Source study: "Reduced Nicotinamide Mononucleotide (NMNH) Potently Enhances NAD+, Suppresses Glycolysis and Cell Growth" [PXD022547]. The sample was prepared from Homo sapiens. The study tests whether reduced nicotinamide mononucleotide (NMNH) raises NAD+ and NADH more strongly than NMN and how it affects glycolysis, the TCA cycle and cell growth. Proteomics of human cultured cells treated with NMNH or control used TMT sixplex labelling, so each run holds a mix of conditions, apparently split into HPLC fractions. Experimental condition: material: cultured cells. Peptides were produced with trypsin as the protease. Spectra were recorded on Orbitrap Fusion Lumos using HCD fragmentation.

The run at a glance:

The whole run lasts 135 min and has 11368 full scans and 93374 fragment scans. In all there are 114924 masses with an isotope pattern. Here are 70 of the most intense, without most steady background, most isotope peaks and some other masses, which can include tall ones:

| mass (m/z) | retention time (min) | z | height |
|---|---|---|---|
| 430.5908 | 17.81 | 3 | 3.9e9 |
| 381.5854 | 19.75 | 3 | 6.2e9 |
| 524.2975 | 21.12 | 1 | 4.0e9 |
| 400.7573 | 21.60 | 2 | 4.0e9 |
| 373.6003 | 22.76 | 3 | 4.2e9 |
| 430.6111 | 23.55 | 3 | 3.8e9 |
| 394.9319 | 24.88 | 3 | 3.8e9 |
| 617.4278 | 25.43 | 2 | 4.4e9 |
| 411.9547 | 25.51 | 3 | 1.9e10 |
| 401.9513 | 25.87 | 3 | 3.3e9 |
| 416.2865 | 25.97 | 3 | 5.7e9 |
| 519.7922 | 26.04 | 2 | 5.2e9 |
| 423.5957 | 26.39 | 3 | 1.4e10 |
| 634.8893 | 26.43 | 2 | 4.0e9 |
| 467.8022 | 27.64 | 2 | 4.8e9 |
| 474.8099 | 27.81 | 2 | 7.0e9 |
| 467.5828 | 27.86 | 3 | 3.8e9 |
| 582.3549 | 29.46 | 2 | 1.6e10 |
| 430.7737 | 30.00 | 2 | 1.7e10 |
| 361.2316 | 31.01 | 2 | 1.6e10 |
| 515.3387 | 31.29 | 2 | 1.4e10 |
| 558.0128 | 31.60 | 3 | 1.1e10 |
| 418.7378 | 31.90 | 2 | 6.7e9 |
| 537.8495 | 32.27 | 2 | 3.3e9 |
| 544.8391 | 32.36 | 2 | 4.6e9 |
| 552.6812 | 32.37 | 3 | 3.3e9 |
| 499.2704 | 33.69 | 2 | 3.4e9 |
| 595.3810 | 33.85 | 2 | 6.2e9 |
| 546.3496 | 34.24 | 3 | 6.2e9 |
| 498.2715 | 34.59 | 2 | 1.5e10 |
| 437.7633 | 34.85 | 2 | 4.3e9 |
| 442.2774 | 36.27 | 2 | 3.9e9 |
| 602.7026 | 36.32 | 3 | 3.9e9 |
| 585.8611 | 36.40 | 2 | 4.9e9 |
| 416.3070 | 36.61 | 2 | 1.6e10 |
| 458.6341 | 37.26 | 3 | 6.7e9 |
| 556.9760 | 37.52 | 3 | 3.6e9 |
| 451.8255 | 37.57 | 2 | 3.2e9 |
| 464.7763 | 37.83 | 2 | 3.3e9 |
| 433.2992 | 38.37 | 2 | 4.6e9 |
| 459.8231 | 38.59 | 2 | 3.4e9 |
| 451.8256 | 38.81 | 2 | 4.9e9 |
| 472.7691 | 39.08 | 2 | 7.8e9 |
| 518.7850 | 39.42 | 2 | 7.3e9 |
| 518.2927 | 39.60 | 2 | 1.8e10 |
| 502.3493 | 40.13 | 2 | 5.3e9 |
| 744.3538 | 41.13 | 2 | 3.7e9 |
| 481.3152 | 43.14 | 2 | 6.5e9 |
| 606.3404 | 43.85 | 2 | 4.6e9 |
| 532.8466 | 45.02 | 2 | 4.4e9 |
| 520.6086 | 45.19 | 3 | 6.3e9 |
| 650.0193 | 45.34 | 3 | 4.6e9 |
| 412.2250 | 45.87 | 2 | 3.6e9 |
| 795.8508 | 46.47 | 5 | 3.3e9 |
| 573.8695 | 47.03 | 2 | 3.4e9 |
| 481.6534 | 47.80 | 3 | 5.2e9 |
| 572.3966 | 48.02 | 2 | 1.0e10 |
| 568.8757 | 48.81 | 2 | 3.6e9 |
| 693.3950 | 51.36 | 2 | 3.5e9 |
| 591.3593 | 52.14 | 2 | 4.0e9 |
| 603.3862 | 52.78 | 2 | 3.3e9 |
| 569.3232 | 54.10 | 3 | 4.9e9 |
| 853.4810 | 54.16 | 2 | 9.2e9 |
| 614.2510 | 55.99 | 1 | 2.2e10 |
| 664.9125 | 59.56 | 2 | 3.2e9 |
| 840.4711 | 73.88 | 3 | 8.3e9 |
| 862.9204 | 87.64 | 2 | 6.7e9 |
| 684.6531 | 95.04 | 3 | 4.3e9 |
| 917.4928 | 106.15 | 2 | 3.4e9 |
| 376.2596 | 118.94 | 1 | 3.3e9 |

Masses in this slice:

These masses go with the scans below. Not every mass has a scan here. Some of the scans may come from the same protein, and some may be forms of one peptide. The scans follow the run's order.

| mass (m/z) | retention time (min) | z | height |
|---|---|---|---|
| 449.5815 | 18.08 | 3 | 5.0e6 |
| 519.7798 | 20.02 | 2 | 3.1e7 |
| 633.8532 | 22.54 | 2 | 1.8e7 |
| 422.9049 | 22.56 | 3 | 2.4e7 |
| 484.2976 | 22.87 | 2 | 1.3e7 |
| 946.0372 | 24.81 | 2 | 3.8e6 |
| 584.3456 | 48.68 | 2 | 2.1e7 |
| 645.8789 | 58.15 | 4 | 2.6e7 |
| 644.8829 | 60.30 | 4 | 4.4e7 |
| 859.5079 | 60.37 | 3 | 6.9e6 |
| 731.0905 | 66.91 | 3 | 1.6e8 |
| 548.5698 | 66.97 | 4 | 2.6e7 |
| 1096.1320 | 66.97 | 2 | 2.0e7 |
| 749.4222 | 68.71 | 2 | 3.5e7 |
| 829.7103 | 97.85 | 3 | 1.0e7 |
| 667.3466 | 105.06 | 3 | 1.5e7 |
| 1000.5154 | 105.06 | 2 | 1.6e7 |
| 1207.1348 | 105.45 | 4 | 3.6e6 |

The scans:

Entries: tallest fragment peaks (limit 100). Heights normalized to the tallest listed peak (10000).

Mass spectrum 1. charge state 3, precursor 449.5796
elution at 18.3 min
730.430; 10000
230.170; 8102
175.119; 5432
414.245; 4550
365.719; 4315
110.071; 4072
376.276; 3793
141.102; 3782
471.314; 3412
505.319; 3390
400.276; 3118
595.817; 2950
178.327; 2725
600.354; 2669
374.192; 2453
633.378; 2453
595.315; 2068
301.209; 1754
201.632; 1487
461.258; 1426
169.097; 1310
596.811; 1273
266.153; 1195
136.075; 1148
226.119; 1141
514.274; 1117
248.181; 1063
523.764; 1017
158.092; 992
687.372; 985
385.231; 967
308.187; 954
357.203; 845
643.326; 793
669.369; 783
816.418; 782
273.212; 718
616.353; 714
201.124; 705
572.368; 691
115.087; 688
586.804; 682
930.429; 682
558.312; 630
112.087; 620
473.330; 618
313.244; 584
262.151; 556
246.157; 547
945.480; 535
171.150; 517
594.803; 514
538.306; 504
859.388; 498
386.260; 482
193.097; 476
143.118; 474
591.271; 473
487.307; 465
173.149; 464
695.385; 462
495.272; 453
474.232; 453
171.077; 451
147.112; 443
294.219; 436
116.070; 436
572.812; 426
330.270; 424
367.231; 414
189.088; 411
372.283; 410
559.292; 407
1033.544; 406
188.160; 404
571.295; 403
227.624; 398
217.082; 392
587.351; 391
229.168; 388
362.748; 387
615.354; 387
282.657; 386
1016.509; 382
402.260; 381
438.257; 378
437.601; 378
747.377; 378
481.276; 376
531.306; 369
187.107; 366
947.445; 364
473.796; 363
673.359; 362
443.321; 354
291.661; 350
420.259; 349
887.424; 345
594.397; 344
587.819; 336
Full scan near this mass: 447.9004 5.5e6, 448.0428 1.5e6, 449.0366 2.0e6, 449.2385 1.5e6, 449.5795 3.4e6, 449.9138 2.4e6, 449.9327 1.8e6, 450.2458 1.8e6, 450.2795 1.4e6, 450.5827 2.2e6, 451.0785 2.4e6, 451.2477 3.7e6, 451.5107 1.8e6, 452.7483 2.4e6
Proposed peptide: [TMT6plex]-AVAESEEARR
Estimated probability: 0.99
Assigned peaks:
175.119: y(1)
402.260: y(3)
201.632: y(3)++
531.306: y(4)
266.153: y(4)++
747.377: y(6)
374.192: y(6)++
947.445: y(8)
474.232: y(8)++
523.764: y(9)++
301.209: b(1)
400.276: b(2)
471.314: b(3)
600.354: b(4)
816.418: b(6)
945.480: b(7)
1016.509: b(8)
586.804: b(9)++
158.092: y(1)-NH3
385.231: y(3)-NH3
514.274: y(4)-NH3
643.326: y(5)-NH3
859.388: y(7)-NH3
930.429: y(8)-NH3
669.369: b(5)-H2O
273.212: a(1)
372.283: a(2)
443.321: a(3)
112.087: immonium R-NH3
230.170: whole tag

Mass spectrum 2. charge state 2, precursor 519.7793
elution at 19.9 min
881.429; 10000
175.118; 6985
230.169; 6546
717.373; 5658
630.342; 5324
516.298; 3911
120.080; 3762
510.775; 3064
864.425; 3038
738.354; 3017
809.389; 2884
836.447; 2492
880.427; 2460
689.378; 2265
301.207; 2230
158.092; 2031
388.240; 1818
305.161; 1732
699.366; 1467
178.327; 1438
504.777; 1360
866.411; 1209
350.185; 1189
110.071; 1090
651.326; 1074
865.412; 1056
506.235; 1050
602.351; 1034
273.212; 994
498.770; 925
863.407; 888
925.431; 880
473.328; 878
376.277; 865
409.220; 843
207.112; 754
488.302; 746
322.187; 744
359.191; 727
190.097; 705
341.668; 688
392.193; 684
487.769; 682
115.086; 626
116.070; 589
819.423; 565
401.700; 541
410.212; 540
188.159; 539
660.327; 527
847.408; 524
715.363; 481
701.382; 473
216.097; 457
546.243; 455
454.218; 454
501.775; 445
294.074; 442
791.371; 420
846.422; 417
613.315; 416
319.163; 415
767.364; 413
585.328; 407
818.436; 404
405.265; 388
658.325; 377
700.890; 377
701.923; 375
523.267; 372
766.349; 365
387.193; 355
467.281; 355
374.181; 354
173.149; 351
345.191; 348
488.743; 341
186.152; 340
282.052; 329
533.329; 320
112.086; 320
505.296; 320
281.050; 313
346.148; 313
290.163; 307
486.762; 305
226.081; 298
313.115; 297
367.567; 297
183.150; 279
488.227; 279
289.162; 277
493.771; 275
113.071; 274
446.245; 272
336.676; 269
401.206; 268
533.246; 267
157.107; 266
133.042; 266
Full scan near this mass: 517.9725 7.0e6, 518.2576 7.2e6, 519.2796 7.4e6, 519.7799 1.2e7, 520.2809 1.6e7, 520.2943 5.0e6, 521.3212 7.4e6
Proposed peptide: [TMT6plex]-ASGAGAGYR
Estimated probability: 0.75
Alternatives: [TMT6plex]-ASGAGGAYR 0.15
Assigned peaks for the leading candidate:
175.118: y(1)
523.267: y(5)
651.326: y(7)
738.354: y(8)
301.207: b(1)
388.240: b(2)
516.298: b(4)
701.382: b(7)
864.425: b(8)
157.107: y(1)-H2O
158.092: y(1)-NH3
506.235: y(5)-NH3
846.422: b(8)-H2O
273.212: a(1)
488.302: a(4)
836.447: a(8)
510.775: precursor-H2O++
216.097: int SGA
112.086: immonium R-NH3
230.169: whole tag

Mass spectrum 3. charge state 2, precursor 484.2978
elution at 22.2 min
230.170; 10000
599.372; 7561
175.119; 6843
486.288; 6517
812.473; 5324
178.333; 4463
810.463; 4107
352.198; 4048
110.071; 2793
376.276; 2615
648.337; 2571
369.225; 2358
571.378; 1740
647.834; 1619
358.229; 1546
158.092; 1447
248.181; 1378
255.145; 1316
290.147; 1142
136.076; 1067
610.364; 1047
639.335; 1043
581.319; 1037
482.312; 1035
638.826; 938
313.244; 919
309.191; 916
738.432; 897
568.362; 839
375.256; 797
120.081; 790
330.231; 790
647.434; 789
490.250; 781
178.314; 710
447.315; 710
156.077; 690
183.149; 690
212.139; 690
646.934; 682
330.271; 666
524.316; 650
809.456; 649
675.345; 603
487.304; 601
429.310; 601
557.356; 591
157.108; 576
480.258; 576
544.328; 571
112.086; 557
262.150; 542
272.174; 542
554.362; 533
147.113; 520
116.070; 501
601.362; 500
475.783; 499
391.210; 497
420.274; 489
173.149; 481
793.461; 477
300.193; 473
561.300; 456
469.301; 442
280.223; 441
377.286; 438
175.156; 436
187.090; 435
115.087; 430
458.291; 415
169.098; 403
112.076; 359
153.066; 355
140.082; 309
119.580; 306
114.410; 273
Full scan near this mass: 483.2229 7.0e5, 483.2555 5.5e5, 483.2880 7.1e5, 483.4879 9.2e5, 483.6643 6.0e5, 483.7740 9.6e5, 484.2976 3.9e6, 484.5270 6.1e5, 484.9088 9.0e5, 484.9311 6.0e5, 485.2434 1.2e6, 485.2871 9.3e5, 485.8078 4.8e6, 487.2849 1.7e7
Proposed peptide: no reliable match

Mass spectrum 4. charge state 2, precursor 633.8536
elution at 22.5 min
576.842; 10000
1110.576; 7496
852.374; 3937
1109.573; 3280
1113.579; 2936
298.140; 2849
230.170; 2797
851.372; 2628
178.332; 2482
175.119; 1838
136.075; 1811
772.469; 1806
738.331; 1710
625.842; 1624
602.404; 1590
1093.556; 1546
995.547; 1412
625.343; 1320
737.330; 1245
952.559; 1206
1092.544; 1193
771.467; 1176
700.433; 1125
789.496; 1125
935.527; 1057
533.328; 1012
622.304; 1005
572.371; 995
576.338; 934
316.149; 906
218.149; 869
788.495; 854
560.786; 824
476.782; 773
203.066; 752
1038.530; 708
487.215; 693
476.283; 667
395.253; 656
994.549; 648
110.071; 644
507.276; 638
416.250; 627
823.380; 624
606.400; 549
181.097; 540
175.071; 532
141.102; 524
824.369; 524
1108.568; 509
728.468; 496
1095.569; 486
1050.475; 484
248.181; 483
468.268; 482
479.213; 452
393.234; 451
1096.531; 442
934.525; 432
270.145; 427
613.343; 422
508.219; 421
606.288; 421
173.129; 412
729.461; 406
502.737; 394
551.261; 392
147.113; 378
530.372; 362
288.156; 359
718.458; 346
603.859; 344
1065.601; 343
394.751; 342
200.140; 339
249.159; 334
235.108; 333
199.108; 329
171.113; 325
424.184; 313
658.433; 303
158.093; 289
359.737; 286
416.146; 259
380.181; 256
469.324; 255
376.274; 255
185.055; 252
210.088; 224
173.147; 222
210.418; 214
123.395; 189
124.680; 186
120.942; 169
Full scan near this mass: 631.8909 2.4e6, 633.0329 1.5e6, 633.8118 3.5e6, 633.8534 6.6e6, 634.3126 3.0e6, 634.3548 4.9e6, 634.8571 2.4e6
Proposed peptide: DSLYAQGK[TMT6plex]R
Estimated probability: 0.98
Assigned peaks:
175.119: y(1)
788.495: y(5)
394.751: y(5)++
476.283: y(6)++
576.338: y(8)++
203.066: b(2)
316.149: b(3)
479.213: b(4)
158.093: y(1)-NH3
572.371: y(3)-NH3
700.433: y(4)-NH3
771.467: y(5)-NH3
934.525: y(6)-NH3
185.055: b(2)-H2O
298.140: b(3)-H2O
175.071: a(2)
288.156: a(3)
625.343: precursor-NH3++
136.075: immonium Y
230.170: whole tag
476.782: y(6)++ 13C
625.842: precursor-NH3++ 13C

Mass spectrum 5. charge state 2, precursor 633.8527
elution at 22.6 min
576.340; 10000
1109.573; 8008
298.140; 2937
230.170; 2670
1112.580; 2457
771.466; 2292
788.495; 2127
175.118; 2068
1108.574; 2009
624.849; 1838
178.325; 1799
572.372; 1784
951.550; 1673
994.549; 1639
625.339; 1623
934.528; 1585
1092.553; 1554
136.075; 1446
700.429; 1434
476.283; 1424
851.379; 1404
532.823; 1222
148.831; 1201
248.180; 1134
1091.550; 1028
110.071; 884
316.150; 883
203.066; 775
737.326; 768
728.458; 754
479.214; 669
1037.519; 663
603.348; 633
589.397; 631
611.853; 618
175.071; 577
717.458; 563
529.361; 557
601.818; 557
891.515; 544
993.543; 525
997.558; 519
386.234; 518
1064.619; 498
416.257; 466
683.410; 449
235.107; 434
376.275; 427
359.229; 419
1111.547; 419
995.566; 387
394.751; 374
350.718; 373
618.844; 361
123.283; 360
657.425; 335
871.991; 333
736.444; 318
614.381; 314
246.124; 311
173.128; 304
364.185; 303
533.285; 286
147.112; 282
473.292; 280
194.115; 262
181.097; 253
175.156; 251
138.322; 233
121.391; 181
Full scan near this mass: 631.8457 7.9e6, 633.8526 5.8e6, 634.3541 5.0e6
The same precursor as scan 4 and at about the same time. The peaks in common include scan 4's b(2), b(3), b(4), y(1), y(5), y(5)++, y(6)++ and y(8)++.
Proposed peptide: DSLYAQGK[TMT6plex]R
Estimated probability: 0.99
Assigned peaks:
175.118: y(1)
589.397: y(3)
717.458: y(4)
359.229: y(4)++
788.495: y(5)
394.751: y(5)++
951.550: y(6)
476.283: y(6)++
532.823: y(7)++
576.340: y(8)++
203.066: b(2)
316.150: b(3)
479.214: b(4)
572.372: y(3)-NH3
700.429: y(4)-NH3
350.718: y(4)-NH3++
771.466: y(5)-NH3
386.234: y(5)-NH3++
934.528: y(6)-NH3
298.140: b(3)-H2O
175.071: a(2)
624.849: precursor-H2O++
625.339: precursor-NH3++
235.107: int YA
364.185: int SLY
614.381: int AQGK[TMT6plex]
136.075: immonium Y
230.170: whole tag

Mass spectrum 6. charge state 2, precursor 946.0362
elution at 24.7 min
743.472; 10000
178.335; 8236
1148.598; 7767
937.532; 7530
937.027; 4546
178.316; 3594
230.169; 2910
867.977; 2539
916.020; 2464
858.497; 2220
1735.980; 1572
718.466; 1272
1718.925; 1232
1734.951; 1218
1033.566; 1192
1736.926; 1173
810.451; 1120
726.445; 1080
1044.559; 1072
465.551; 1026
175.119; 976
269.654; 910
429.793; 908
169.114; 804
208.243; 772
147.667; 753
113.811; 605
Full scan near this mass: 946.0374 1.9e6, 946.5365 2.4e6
Proposed peptide: [TMT6plex]-MK[TMT6plex]EGEN[Deamidated]NK[TMT6plex]PR
Estimated probability: 0.99
Assigned peaks:
175.119: y(1)
743.472: y(4)
858.497: y(5)
1044.559: y(7)
718.466: b(2)
1033.566: b(5)
1148.598: b(6)
810.451: b(8)++
726.445: y(4)-NH3
937.027: precursor-H2O++
230.169: whole tag
937.532: precursor-H2O++ 13C

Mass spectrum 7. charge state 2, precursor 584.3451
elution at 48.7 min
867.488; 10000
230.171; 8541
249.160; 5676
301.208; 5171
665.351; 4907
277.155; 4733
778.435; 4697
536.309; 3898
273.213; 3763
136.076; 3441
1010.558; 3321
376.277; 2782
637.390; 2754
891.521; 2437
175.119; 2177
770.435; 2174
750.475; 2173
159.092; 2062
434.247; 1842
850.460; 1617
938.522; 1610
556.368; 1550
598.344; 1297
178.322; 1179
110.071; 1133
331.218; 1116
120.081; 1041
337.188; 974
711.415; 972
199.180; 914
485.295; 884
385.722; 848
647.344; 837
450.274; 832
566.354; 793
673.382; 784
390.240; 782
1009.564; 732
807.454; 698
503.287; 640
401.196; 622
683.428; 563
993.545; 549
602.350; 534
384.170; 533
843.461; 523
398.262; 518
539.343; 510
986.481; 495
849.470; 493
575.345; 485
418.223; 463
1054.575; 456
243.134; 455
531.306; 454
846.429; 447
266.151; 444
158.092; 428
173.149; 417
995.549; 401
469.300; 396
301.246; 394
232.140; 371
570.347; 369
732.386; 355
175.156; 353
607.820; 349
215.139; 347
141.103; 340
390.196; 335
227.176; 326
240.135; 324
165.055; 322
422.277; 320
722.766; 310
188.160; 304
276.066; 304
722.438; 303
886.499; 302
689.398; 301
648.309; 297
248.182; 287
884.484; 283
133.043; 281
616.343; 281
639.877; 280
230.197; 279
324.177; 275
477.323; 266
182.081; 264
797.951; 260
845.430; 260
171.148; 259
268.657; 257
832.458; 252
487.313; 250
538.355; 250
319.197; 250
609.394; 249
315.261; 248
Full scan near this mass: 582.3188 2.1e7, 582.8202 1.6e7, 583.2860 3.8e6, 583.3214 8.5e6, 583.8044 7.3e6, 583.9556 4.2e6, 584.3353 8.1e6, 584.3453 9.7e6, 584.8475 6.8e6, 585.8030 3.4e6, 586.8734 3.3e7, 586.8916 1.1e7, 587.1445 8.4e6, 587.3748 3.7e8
Proposed peptide: [TMT6plex]-APPAALWGR
Estimated probability: 0.99
Assigned peaks:
175.119: y(1)
232.140: y(2)
418.223: y(3)
531.306: y(4)
602.350: y(5)
673.382: y(6)
337.188: y(6)++
770.435: y(7)
385.722: y(7)++
867.488: y(8)
434.247: y(8)++
301.208: b(1)
398.262: b(2)
566.354: b(4)
637.390: b(5)
750.475: b(6)
158.092: y(1)-NH3
401.196: y(3)-NH3
850.460: y(8)-NH3
273.213: a(1)
538.355: a(4)
609.394: a(5)
575.345: precursor-H2O++
240.135: int PAA
266.151: int PPA
450.274: int PPAAL
159.092: immonium W
230.171: whole tag

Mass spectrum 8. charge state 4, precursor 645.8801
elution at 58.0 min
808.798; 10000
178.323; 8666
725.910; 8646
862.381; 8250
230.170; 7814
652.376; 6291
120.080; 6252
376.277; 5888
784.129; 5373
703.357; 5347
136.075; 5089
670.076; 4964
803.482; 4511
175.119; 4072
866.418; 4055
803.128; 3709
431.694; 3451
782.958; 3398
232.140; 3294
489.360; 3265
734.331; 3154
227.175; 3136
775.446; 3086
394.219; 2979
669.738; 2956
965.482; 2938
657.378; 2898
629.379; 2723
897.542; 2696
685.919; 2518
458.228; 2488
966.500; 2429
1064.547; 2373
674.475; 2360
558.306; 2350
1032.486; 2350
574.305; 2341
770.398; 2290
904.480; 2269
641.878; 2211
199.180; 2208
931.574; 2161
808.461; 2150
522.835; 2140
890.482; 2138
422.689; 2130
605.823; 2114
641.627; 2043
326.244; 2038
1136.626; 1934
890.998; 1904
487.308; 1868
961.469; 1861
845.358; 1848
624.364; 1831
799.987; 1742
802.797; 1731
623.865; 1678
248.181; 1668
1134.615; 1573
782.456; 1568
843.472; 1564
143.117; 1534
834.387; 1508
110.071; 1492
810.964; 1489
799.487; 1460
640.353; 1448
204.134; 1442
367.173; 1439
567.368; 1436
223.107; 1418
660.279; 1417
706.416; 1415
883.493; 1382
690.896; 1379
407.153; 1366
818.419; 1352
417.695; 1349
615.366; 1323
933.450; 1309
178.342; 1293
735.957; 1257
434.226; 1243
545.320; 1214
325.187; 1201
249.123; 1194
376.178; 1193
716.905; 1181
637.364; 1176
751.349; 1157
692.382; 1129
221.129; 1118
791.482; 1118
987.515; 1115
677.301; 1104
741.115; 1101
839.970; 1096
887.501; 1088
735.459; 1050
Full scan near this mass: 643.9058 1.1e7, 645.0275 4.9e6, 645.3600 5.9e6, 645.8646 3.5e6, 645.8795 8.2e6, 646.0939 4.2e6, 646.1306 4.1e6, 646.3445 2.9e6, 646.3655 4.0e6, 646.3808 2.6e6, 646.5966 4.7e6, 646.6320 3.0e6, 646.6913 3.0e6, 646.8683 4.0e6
Proposed peptide: [TMT6plex]-SQEGRPVQVIGALIGK[TMT6plex]QEGR
Estimated probability: 0.90
Assigned peaks:
175.119: y(1)
232.140: y(2)
629.379: y(10)++
685.919: y(11)++
735.459: y(12)++
799.487: y(13)++
897.542: y(15)++
669.738: y(17)+++
574.305: b(3)
394.219: b(5)++
690.896: b(11)++
782.958: b(13)++
802.797: b(19)+++
770.398: b(5)-NH3
434.226: b(6)-NH3++
641.627: precursor-NH3++++
230.170: whole tag
641.878: precursor-NH3++++ 13C
670.076: y(17)+++ 13C
735.957: y(12)++ 13C
799.987: y(13)++ 13C
803.128: b(19)+++ 13C

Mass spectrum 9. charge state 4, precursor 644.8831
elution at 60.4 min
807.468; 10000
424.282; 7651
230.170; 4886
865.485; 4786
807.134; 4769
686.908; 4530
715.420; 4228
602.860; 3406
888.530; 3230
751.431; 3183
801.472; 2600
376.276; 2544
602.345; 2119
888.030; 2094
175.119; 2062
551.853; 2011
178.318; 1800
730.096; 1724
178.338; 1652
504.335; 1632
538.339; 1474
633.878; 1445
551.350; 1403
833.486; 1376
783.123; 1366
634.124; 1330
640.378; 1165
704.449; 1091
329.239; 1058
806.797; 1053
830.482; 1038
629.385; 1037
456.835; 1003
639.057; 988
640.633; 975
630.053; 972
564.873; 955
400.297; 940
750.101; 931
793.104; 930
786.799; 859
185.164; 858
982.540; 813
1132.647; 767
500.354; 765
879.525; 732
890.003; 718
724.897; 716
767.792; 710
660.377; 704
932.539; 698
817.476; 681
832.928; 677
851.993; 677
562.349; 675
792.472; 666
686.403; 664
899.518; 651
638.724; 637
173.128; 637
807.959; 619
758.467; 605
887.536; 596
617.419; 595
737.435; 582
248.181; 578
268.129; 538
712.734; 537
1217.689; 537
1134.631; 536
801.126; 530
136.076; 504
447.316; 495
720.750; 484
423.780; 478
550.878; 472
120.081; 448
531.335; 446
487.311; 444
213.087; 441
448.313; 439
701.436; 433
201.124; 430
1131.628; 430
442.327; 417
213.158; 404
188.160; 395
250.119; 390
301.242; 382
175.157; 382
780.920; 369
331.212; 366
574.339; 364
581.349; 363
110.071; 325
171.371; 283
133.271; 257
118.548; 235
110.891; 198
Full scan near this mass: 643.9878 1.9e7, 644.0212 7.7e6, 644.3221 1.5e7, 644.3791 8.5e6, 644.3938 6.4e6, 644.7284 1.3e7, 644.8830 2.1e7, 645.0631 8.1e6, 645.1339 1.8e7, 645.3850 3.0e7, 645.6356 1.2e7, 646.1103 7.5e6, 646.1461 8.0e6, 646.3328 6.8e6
Proposed peptide: [TMT6plex]-VLK[TMT6plex]ISEEDELDTK[TMT6plex]LTR
Estimated probability: 0.99
Assigned peaks:
175.119: y(1)
424.282: y(5)++
538.339: y(7)++
602.860: y(8)++
660.377: y(9)++
724.897: y(10)++
832.928: y(12)++
750.101: y(15)+++
329.239: b(1)
442.327: b(2)
400.297: b(3)++
456.835: b(4)++
500.354: b(5)++
564.873: b(6)++
686.908: b(8)++
751.431: b(9)++
865.485: b(11)++
730.096: b(13)+++
767.792: b(14)+++
801.472: b(15)+++
301.242: a(1)
640.378: precursor-H2O++++
640.633: precursor-NH3++++
574.339: int DTK[TMT6plex]
230.170: whole tag

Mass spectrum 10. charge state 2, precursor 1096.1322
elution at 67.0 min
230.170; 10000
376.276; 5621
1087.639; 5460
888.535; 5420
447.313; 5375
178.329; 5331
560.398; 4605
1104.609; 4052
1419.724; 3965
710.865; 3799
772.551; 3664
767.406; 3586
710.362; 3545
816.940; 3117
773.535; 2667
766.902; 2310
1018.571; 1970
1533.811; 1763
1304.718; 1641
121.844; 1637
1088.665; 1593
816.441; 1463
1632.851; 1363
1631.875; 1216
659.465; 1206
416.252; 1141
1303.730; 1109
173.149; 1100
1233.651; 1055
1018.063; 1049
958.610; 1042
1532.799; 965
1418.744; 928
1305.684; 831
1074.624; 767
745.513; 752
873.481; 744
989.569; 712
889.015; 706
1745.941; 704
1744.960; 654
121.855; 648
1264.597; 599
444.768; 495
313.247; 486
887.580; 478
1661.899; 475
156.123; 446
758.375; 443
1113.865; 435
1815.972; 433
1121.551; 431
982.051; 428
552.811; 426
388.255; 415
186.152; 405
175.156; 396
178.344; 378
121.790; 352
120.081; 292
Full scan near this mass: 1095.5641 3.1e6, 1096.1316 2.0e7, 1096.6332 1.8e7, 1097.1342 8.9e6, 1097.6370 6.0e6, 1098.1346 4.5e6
Proposed peptide: [TMT6plex]-WK[TMT6plex]DTDEADLVLAK[TMT6plex]
Estimated probability: 0.99
Assigned peaks:
376.276: y(1)
447.313: y(2)
560.398: y(3)
659.465: y(4)
772.551: y(5)
887.580: y(6)
958.610: y(7)
1303.730: y(10)
1418.744: y(11)
416.252: b(1)
888.535: b(3)
989.569: b(4)
1104.609: b(5)
1233.651: b(6)
1419.724: b(8)
710.362: b(8)++
1532.799: b(9)
766.902: b(9)++
1631.875: b(10)
816.441: b(10)++
1744.960: b(11)
1815.972: b(12)
388.255: a(1)
745.513: a(2)
230.170: whole tag
710.865: b(8)++ 13C
767.406: b(9)++ 13C
1533.811: b(9) 13C

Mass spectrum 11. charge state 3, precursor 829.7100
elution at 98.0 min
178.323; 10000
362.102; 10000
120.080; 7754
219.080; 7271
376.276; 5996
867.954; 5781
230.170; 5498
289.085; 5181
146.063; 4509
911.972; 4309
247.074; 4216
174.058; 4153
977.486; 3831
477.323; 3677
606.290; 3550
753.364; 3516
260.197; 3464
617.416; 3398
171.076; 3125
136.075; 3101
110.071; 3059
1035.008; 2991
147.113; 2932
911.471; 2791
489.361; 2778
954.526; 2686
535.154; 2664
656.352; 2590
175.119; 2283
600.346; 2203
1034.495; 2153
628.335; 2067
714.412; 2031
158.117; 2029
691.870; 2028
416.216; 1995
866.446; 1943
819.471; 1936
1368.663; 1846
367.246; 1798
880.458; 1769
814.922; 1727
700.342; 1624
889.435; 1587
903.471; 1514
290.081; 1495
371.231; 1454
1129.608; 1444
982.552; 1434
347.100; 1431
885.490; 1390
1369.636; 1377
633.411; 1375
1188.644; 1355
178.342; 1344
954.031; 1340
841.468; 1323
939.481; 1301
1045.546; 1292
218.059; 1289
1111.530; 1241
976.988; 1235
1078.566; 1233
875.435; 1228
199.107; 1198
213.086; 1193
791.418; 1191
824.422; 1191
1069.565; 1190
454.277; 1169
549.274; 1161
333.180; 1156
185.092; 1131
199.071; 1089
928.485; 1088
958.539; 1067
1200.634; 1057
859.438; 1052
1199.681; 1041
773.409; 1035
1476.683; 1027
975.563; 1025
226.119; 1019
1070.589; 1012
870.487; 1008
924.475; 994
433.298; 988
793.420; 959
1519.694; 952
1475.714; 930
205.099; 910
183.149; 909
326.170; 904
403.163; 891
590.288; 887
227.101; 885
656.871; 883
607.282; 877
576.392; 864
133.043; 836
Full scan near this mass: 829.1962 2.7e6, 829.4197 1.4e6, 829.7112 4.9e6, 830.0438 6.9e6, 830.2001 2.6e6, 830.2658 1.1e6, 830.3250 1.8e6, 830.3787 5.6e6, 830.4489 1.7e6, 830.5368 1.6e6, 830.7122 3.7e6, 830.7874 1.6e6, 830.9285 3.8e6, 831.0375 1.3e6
Proposed peptide: not identified

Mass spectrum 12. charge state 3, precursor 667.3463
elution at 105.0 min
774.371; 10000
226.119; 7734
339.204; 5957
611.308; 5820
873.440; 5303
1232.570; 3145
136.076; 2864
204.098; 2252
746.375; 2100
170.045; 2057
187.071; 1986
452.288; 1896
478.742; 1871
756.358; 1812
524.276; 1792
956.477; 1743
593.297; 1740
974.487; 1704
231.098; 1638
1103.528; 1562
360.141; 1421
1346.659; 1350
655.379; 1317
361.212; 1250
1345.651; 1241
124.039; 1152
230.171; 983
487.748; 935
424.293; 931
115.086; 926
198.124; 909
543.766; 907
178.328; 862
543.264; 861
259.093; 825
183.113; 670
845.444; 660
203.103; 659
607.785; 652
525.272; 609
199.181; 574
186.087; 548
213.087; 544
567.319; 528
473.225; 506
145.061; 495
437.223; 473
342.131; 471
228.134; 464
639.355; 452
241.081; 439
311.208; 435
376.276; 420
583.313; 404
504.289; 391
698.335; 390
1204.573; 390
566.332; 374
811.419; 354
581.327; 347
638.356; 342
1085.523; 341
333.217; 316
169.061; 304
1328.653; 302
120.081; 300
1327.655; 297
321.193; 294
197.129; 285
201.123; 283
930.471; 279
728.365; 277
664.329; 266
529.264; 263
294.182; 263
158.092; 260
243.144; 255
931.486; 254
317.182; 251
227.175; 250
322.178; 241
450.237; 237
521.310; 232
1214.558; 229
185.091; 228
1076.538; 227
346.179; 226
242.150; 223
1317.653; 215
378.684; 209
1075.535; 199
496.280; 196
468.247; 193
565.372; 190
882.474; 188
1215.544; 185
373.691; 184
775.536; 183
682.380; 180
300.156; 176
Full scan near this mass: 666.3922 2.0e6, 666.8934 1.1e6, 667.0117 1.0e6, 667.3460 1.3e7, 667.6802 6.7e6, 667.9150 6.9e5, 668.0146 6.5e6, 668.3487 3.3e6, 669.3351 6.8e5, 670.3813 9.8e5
Proposed peptide: [TMT6plex]-MYSYVTEELPQLINA
Estimated probability: 0.99
Assigned peaks:
204.098: y(2)
317.182: y(3)
655.379: y(6)
361.212: b(1)
524.276: b(2)
611.308: b(3)
774.371: b(4)
873.440: b(5)
974.487: b(6)
1103.528: b(7)
1232.570: b(8)
1345.651: b(9)
186.087: y(2)-H2O
187.071: y(2)-NH3
300.156: y(3)-NH3
638.356: y(6)-NH3
593.297: b(3)-H2O
756.358: b(4)-H2O
956.477: b(6)-H2O
1085.523: b(7)-H2O
1214.558: b(8)-H2O
1327.655: b(9)-H2O
333.217: a(1)
496.280: a(2)
583.313: a(3)
746.375: a(4)
845.444: a(5)
1075.535: a(7)
1204.573: a(8)
183.113: int VT-H2O
198.124: int PQ-CO
199.181: int LI-CO
201.123: int VT
203.103: int TE-CO
213.087: int TE-H2O
226.119: int PQ
227.175: int LI
228.134: int IN
231.098: int TE
241.081: int EE-H2O
242.150: int QL
259.093: int EE
339.204: int LPQ
342.131: int TEE-H2O
360.141: int TEE
452.288: int LPQL
468.247: int ELPQ
473.225: int TEEL
566.332: int PQLIN
136.076: immonium Y
230.171: whole tag
1076.538: a(7) 13C
1328.653: b(9)-H2O 13C
1346.659: b(9) 13C

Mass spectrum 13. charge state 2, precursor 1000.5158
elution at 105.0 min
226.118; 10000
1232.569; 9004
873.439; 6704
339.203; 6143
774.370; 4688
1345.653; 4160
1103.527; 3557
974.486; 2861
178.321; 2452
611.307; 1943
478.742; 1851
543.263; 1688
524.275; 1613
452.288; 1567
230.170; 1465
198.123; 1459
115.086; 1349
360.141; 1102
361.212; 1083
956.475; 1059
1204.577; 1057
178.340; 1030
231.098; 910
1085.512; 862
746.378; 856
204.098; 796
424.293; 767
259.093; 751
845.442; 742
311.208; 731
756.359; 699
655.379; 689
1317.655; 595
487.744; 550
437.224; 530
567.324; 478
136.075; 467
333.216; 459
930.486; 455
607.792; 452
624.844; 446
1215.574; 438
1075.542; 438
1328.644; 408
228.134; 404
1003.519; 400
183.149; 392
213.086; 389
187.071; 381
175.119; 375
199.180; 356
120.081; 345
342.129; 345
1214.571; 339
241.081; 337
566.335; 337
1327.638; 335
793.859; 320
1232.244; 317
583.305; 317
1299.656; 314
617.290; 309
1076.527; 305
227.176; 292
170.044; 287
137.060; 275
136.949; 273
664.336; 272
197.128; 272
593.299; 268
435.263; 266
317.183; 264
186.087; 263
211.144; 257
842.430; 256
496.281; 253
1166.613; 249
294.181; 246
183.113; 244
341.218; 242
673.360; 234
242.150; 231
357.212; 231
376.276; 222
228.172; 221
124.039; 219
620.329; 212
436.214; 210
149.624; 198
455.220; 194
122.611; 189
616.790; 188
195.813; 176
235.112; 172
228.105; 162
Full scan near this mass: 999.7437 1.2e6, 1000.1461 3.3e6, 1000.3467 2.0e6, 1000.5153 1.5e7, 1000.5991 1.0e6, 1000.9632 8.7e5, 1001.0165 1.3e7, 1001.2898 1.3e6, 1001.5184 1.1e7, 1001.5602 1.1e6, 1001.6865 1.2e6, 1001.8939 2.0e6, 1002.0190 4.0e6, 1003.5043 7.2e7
The same neutral mass as scan 12, at another charge and at about the same time. Recurring here: scan 12's b(5), b(6), b(7), b(8), b(9), y(2), y(3) and y(6).
Proposed peptide: [TMT6plex]-MYSYVTEELPQLINA
Estimated probability: 0.99
Assigned peaks:
204.098: y(2)
317.183: y(3)
655.379: y(6)
361.212: b(1)
524.275: b(2)
611.307: b(3)
774.370: b(4)
873.439: b(5)
974.486: b(6)
1103.527: b(7)
1232.569: b(8)
1345.653: b(9)
186.087: y(2)-H2O
187.071: y(2)-NH3
593.299: b(3)-H2O
756.359: b(4)-H2O
956.475: b(6)-H2O
1085.512: b(7)-H2O
1214.571: b(8)-H2O
1327.638: b(9)-H2O
333.216: a(1)
496.281: a(2)
746.378: a(4)
845.442: a(5)
1075.542: a(7)
1204.577: a(8)
1317.655: a(9)
183.149: int LP-CO
198.123: int PQ-CO
199.180: int LI-CO
211.144: int LP
213.086: int TE-H2O
226.118: int PQ
227.176: int LI
228.134: int IN
231.098: int TE
241.081: int EE-H2O
242.150: int QL
259.093: int EE
339.203: int LPQ
341.218: int LIN
342.129: int TEE-H2O
360.141: int TEE
452.288: int LPQL
136.075: immonium Y
230.170: whole tag
1215.574: b(8)-H2O 13C
1328.644: b(9)-H2O 13C

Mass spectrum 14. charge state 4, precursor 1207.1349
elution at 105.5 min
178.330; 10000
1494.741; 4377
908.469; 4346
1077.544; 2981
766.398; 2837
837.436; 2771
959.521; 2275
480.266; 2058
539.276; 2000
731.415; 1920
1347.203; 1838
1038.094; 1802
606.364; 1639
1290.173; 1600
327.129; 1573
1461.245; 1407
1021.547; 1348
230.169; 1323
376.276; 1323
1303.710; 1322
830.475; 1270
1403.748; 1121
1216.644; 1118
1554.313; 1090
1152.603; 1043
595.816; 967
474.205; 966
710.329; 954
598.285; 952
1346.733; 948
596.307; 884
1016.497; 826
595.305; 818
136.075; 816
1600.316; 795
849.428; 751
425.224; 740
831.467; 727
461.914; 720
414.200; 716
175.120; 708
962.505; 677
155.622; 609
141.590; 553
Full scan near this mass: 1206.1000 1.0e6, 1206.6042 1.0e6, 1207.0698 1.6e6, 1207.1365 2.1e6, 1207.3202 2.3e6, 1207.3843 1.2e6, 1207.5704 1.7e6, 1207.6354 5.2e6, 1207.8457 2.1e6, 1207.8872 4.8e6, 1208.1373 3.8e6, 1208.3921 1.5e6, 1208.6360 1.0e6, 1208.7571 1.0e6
Proposed peptide: [TMT6plex]-SYPGSQLDILIDQGK[TMT6plex]DDQFLLDGQLLPDNFIAAC[Carbamidomethyl]TEK[TMT6plex]
Estimated probability: 0.90
Assigned peaks:
376.276: y(1)
606.364: y(3)
766.398: y(4)
837.436: y(5)
908.469: y(6)
1021.547: y(7)
1494.741: y(11)
480.266: b(2)
849.428: b(6)
962.505: b(7)
1077.544: b(8)
1303.710: b(10)
1152.603: b(17)++
1216.644: b(18)++
1290.173: b(19)++
1346.733: b(20)++
327.129: int PDN
414.200: int IDQG
598.285: int PGSQLD
136.075: immonium Y
230.169: whole tag

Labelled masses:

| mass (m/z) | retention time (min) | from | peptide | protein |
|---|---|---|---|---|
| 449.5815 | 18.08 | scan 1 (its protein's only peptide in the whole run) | [TMT6plex]-AVAESEEARR | CROCC (rests on one peptide) |
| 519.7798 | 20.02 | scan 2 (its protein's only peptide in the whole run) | [TMT6plex]-ASGAGAGYR (uncertain) | IGFN1, if the peptide is right (rests on one peptide) |
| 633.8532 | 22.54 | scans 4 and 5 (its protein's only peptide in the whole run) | DSLYAQGK[TMT6plex]R | RPL36A (rests on one peptide) |
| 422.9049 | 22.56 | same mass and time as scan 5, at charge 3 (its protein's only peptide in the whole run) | DSLYAQGK[TMT6plex]R | RPL36A (rests on one peptide) |
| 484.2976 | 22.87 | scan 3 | unknown | - |
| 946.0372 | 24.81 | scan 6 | [TMT6plex]-MK[TMT6plex]EGEN[Deamidated]NK[TMT6plex]PR | CBX5 |
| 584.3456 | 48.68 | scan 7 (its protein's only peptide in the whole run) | [TMT6plex]-APPAALWGR | SYDE1 (rests on one peptide) |
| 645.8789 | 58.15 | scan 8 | [TMT6plex]-SQEGRPVQVIGALIGK[TMT6plex]QEGR | COPS6 |
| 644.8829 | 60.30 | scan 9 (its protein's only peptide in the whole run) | [TMT6plex]-VLK[TMT6plex]ISEEDELDTK[TMT6plex]LTR | PEA15 (rests on one peptide) |
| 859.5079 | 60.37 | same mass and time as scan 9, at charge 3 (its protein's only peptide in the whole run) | [TMT6plex]-VLK[TMT6plex]ISEEDELDTK[TMT6plex]LTR | PEA15 (rests on one peptide) |
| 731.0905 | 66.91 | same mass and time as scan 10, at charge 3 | [TMT6plex]-WK[TMT6plex]DTDEADLVLAK[TMT6plex] | CBX5 |
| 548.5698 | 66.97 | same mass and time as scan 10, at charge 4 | [TMT6plex]-WK[TMT6plex]DTDEADLVLAK[TMT6plex] | CBX5 |
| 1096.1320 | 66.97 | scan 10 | [TMT6plex]-WK[TMT6plex]DTDEADLVLAK[TMT6plex] | CBX5 |
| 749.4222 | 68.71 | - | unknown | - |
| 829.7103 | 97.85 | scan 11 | unknown | - |
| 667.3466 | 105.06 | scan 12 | [TMT6plex]-MYSYVTEELPQLINA | ESD |
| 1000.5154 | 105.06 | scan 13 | [TMT6plex]-MYSYVTEELPQLINA | ESD |
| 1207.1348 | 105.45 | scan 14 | [TMT6plex]-SYPGSQLDILIDQGK[TMT6plex]DDQFLLDGQLLPDNFIAAC[Carbamidomethyl]TEK[TMT6plex] | ESD |

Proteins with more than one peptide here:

- Scans 6 and 10: 2 peptides of Chromobox protein homolog 5 (CBX5, P45973). These scans cover residues 73-82 and 142-154 of its 191 residues.
- Scans 12, 13 and 14: 2 peptides of S-formylglutathione hydrolase (ESD, P10768). These scans cover residues 120-134 and 210-246 of its 282 residues.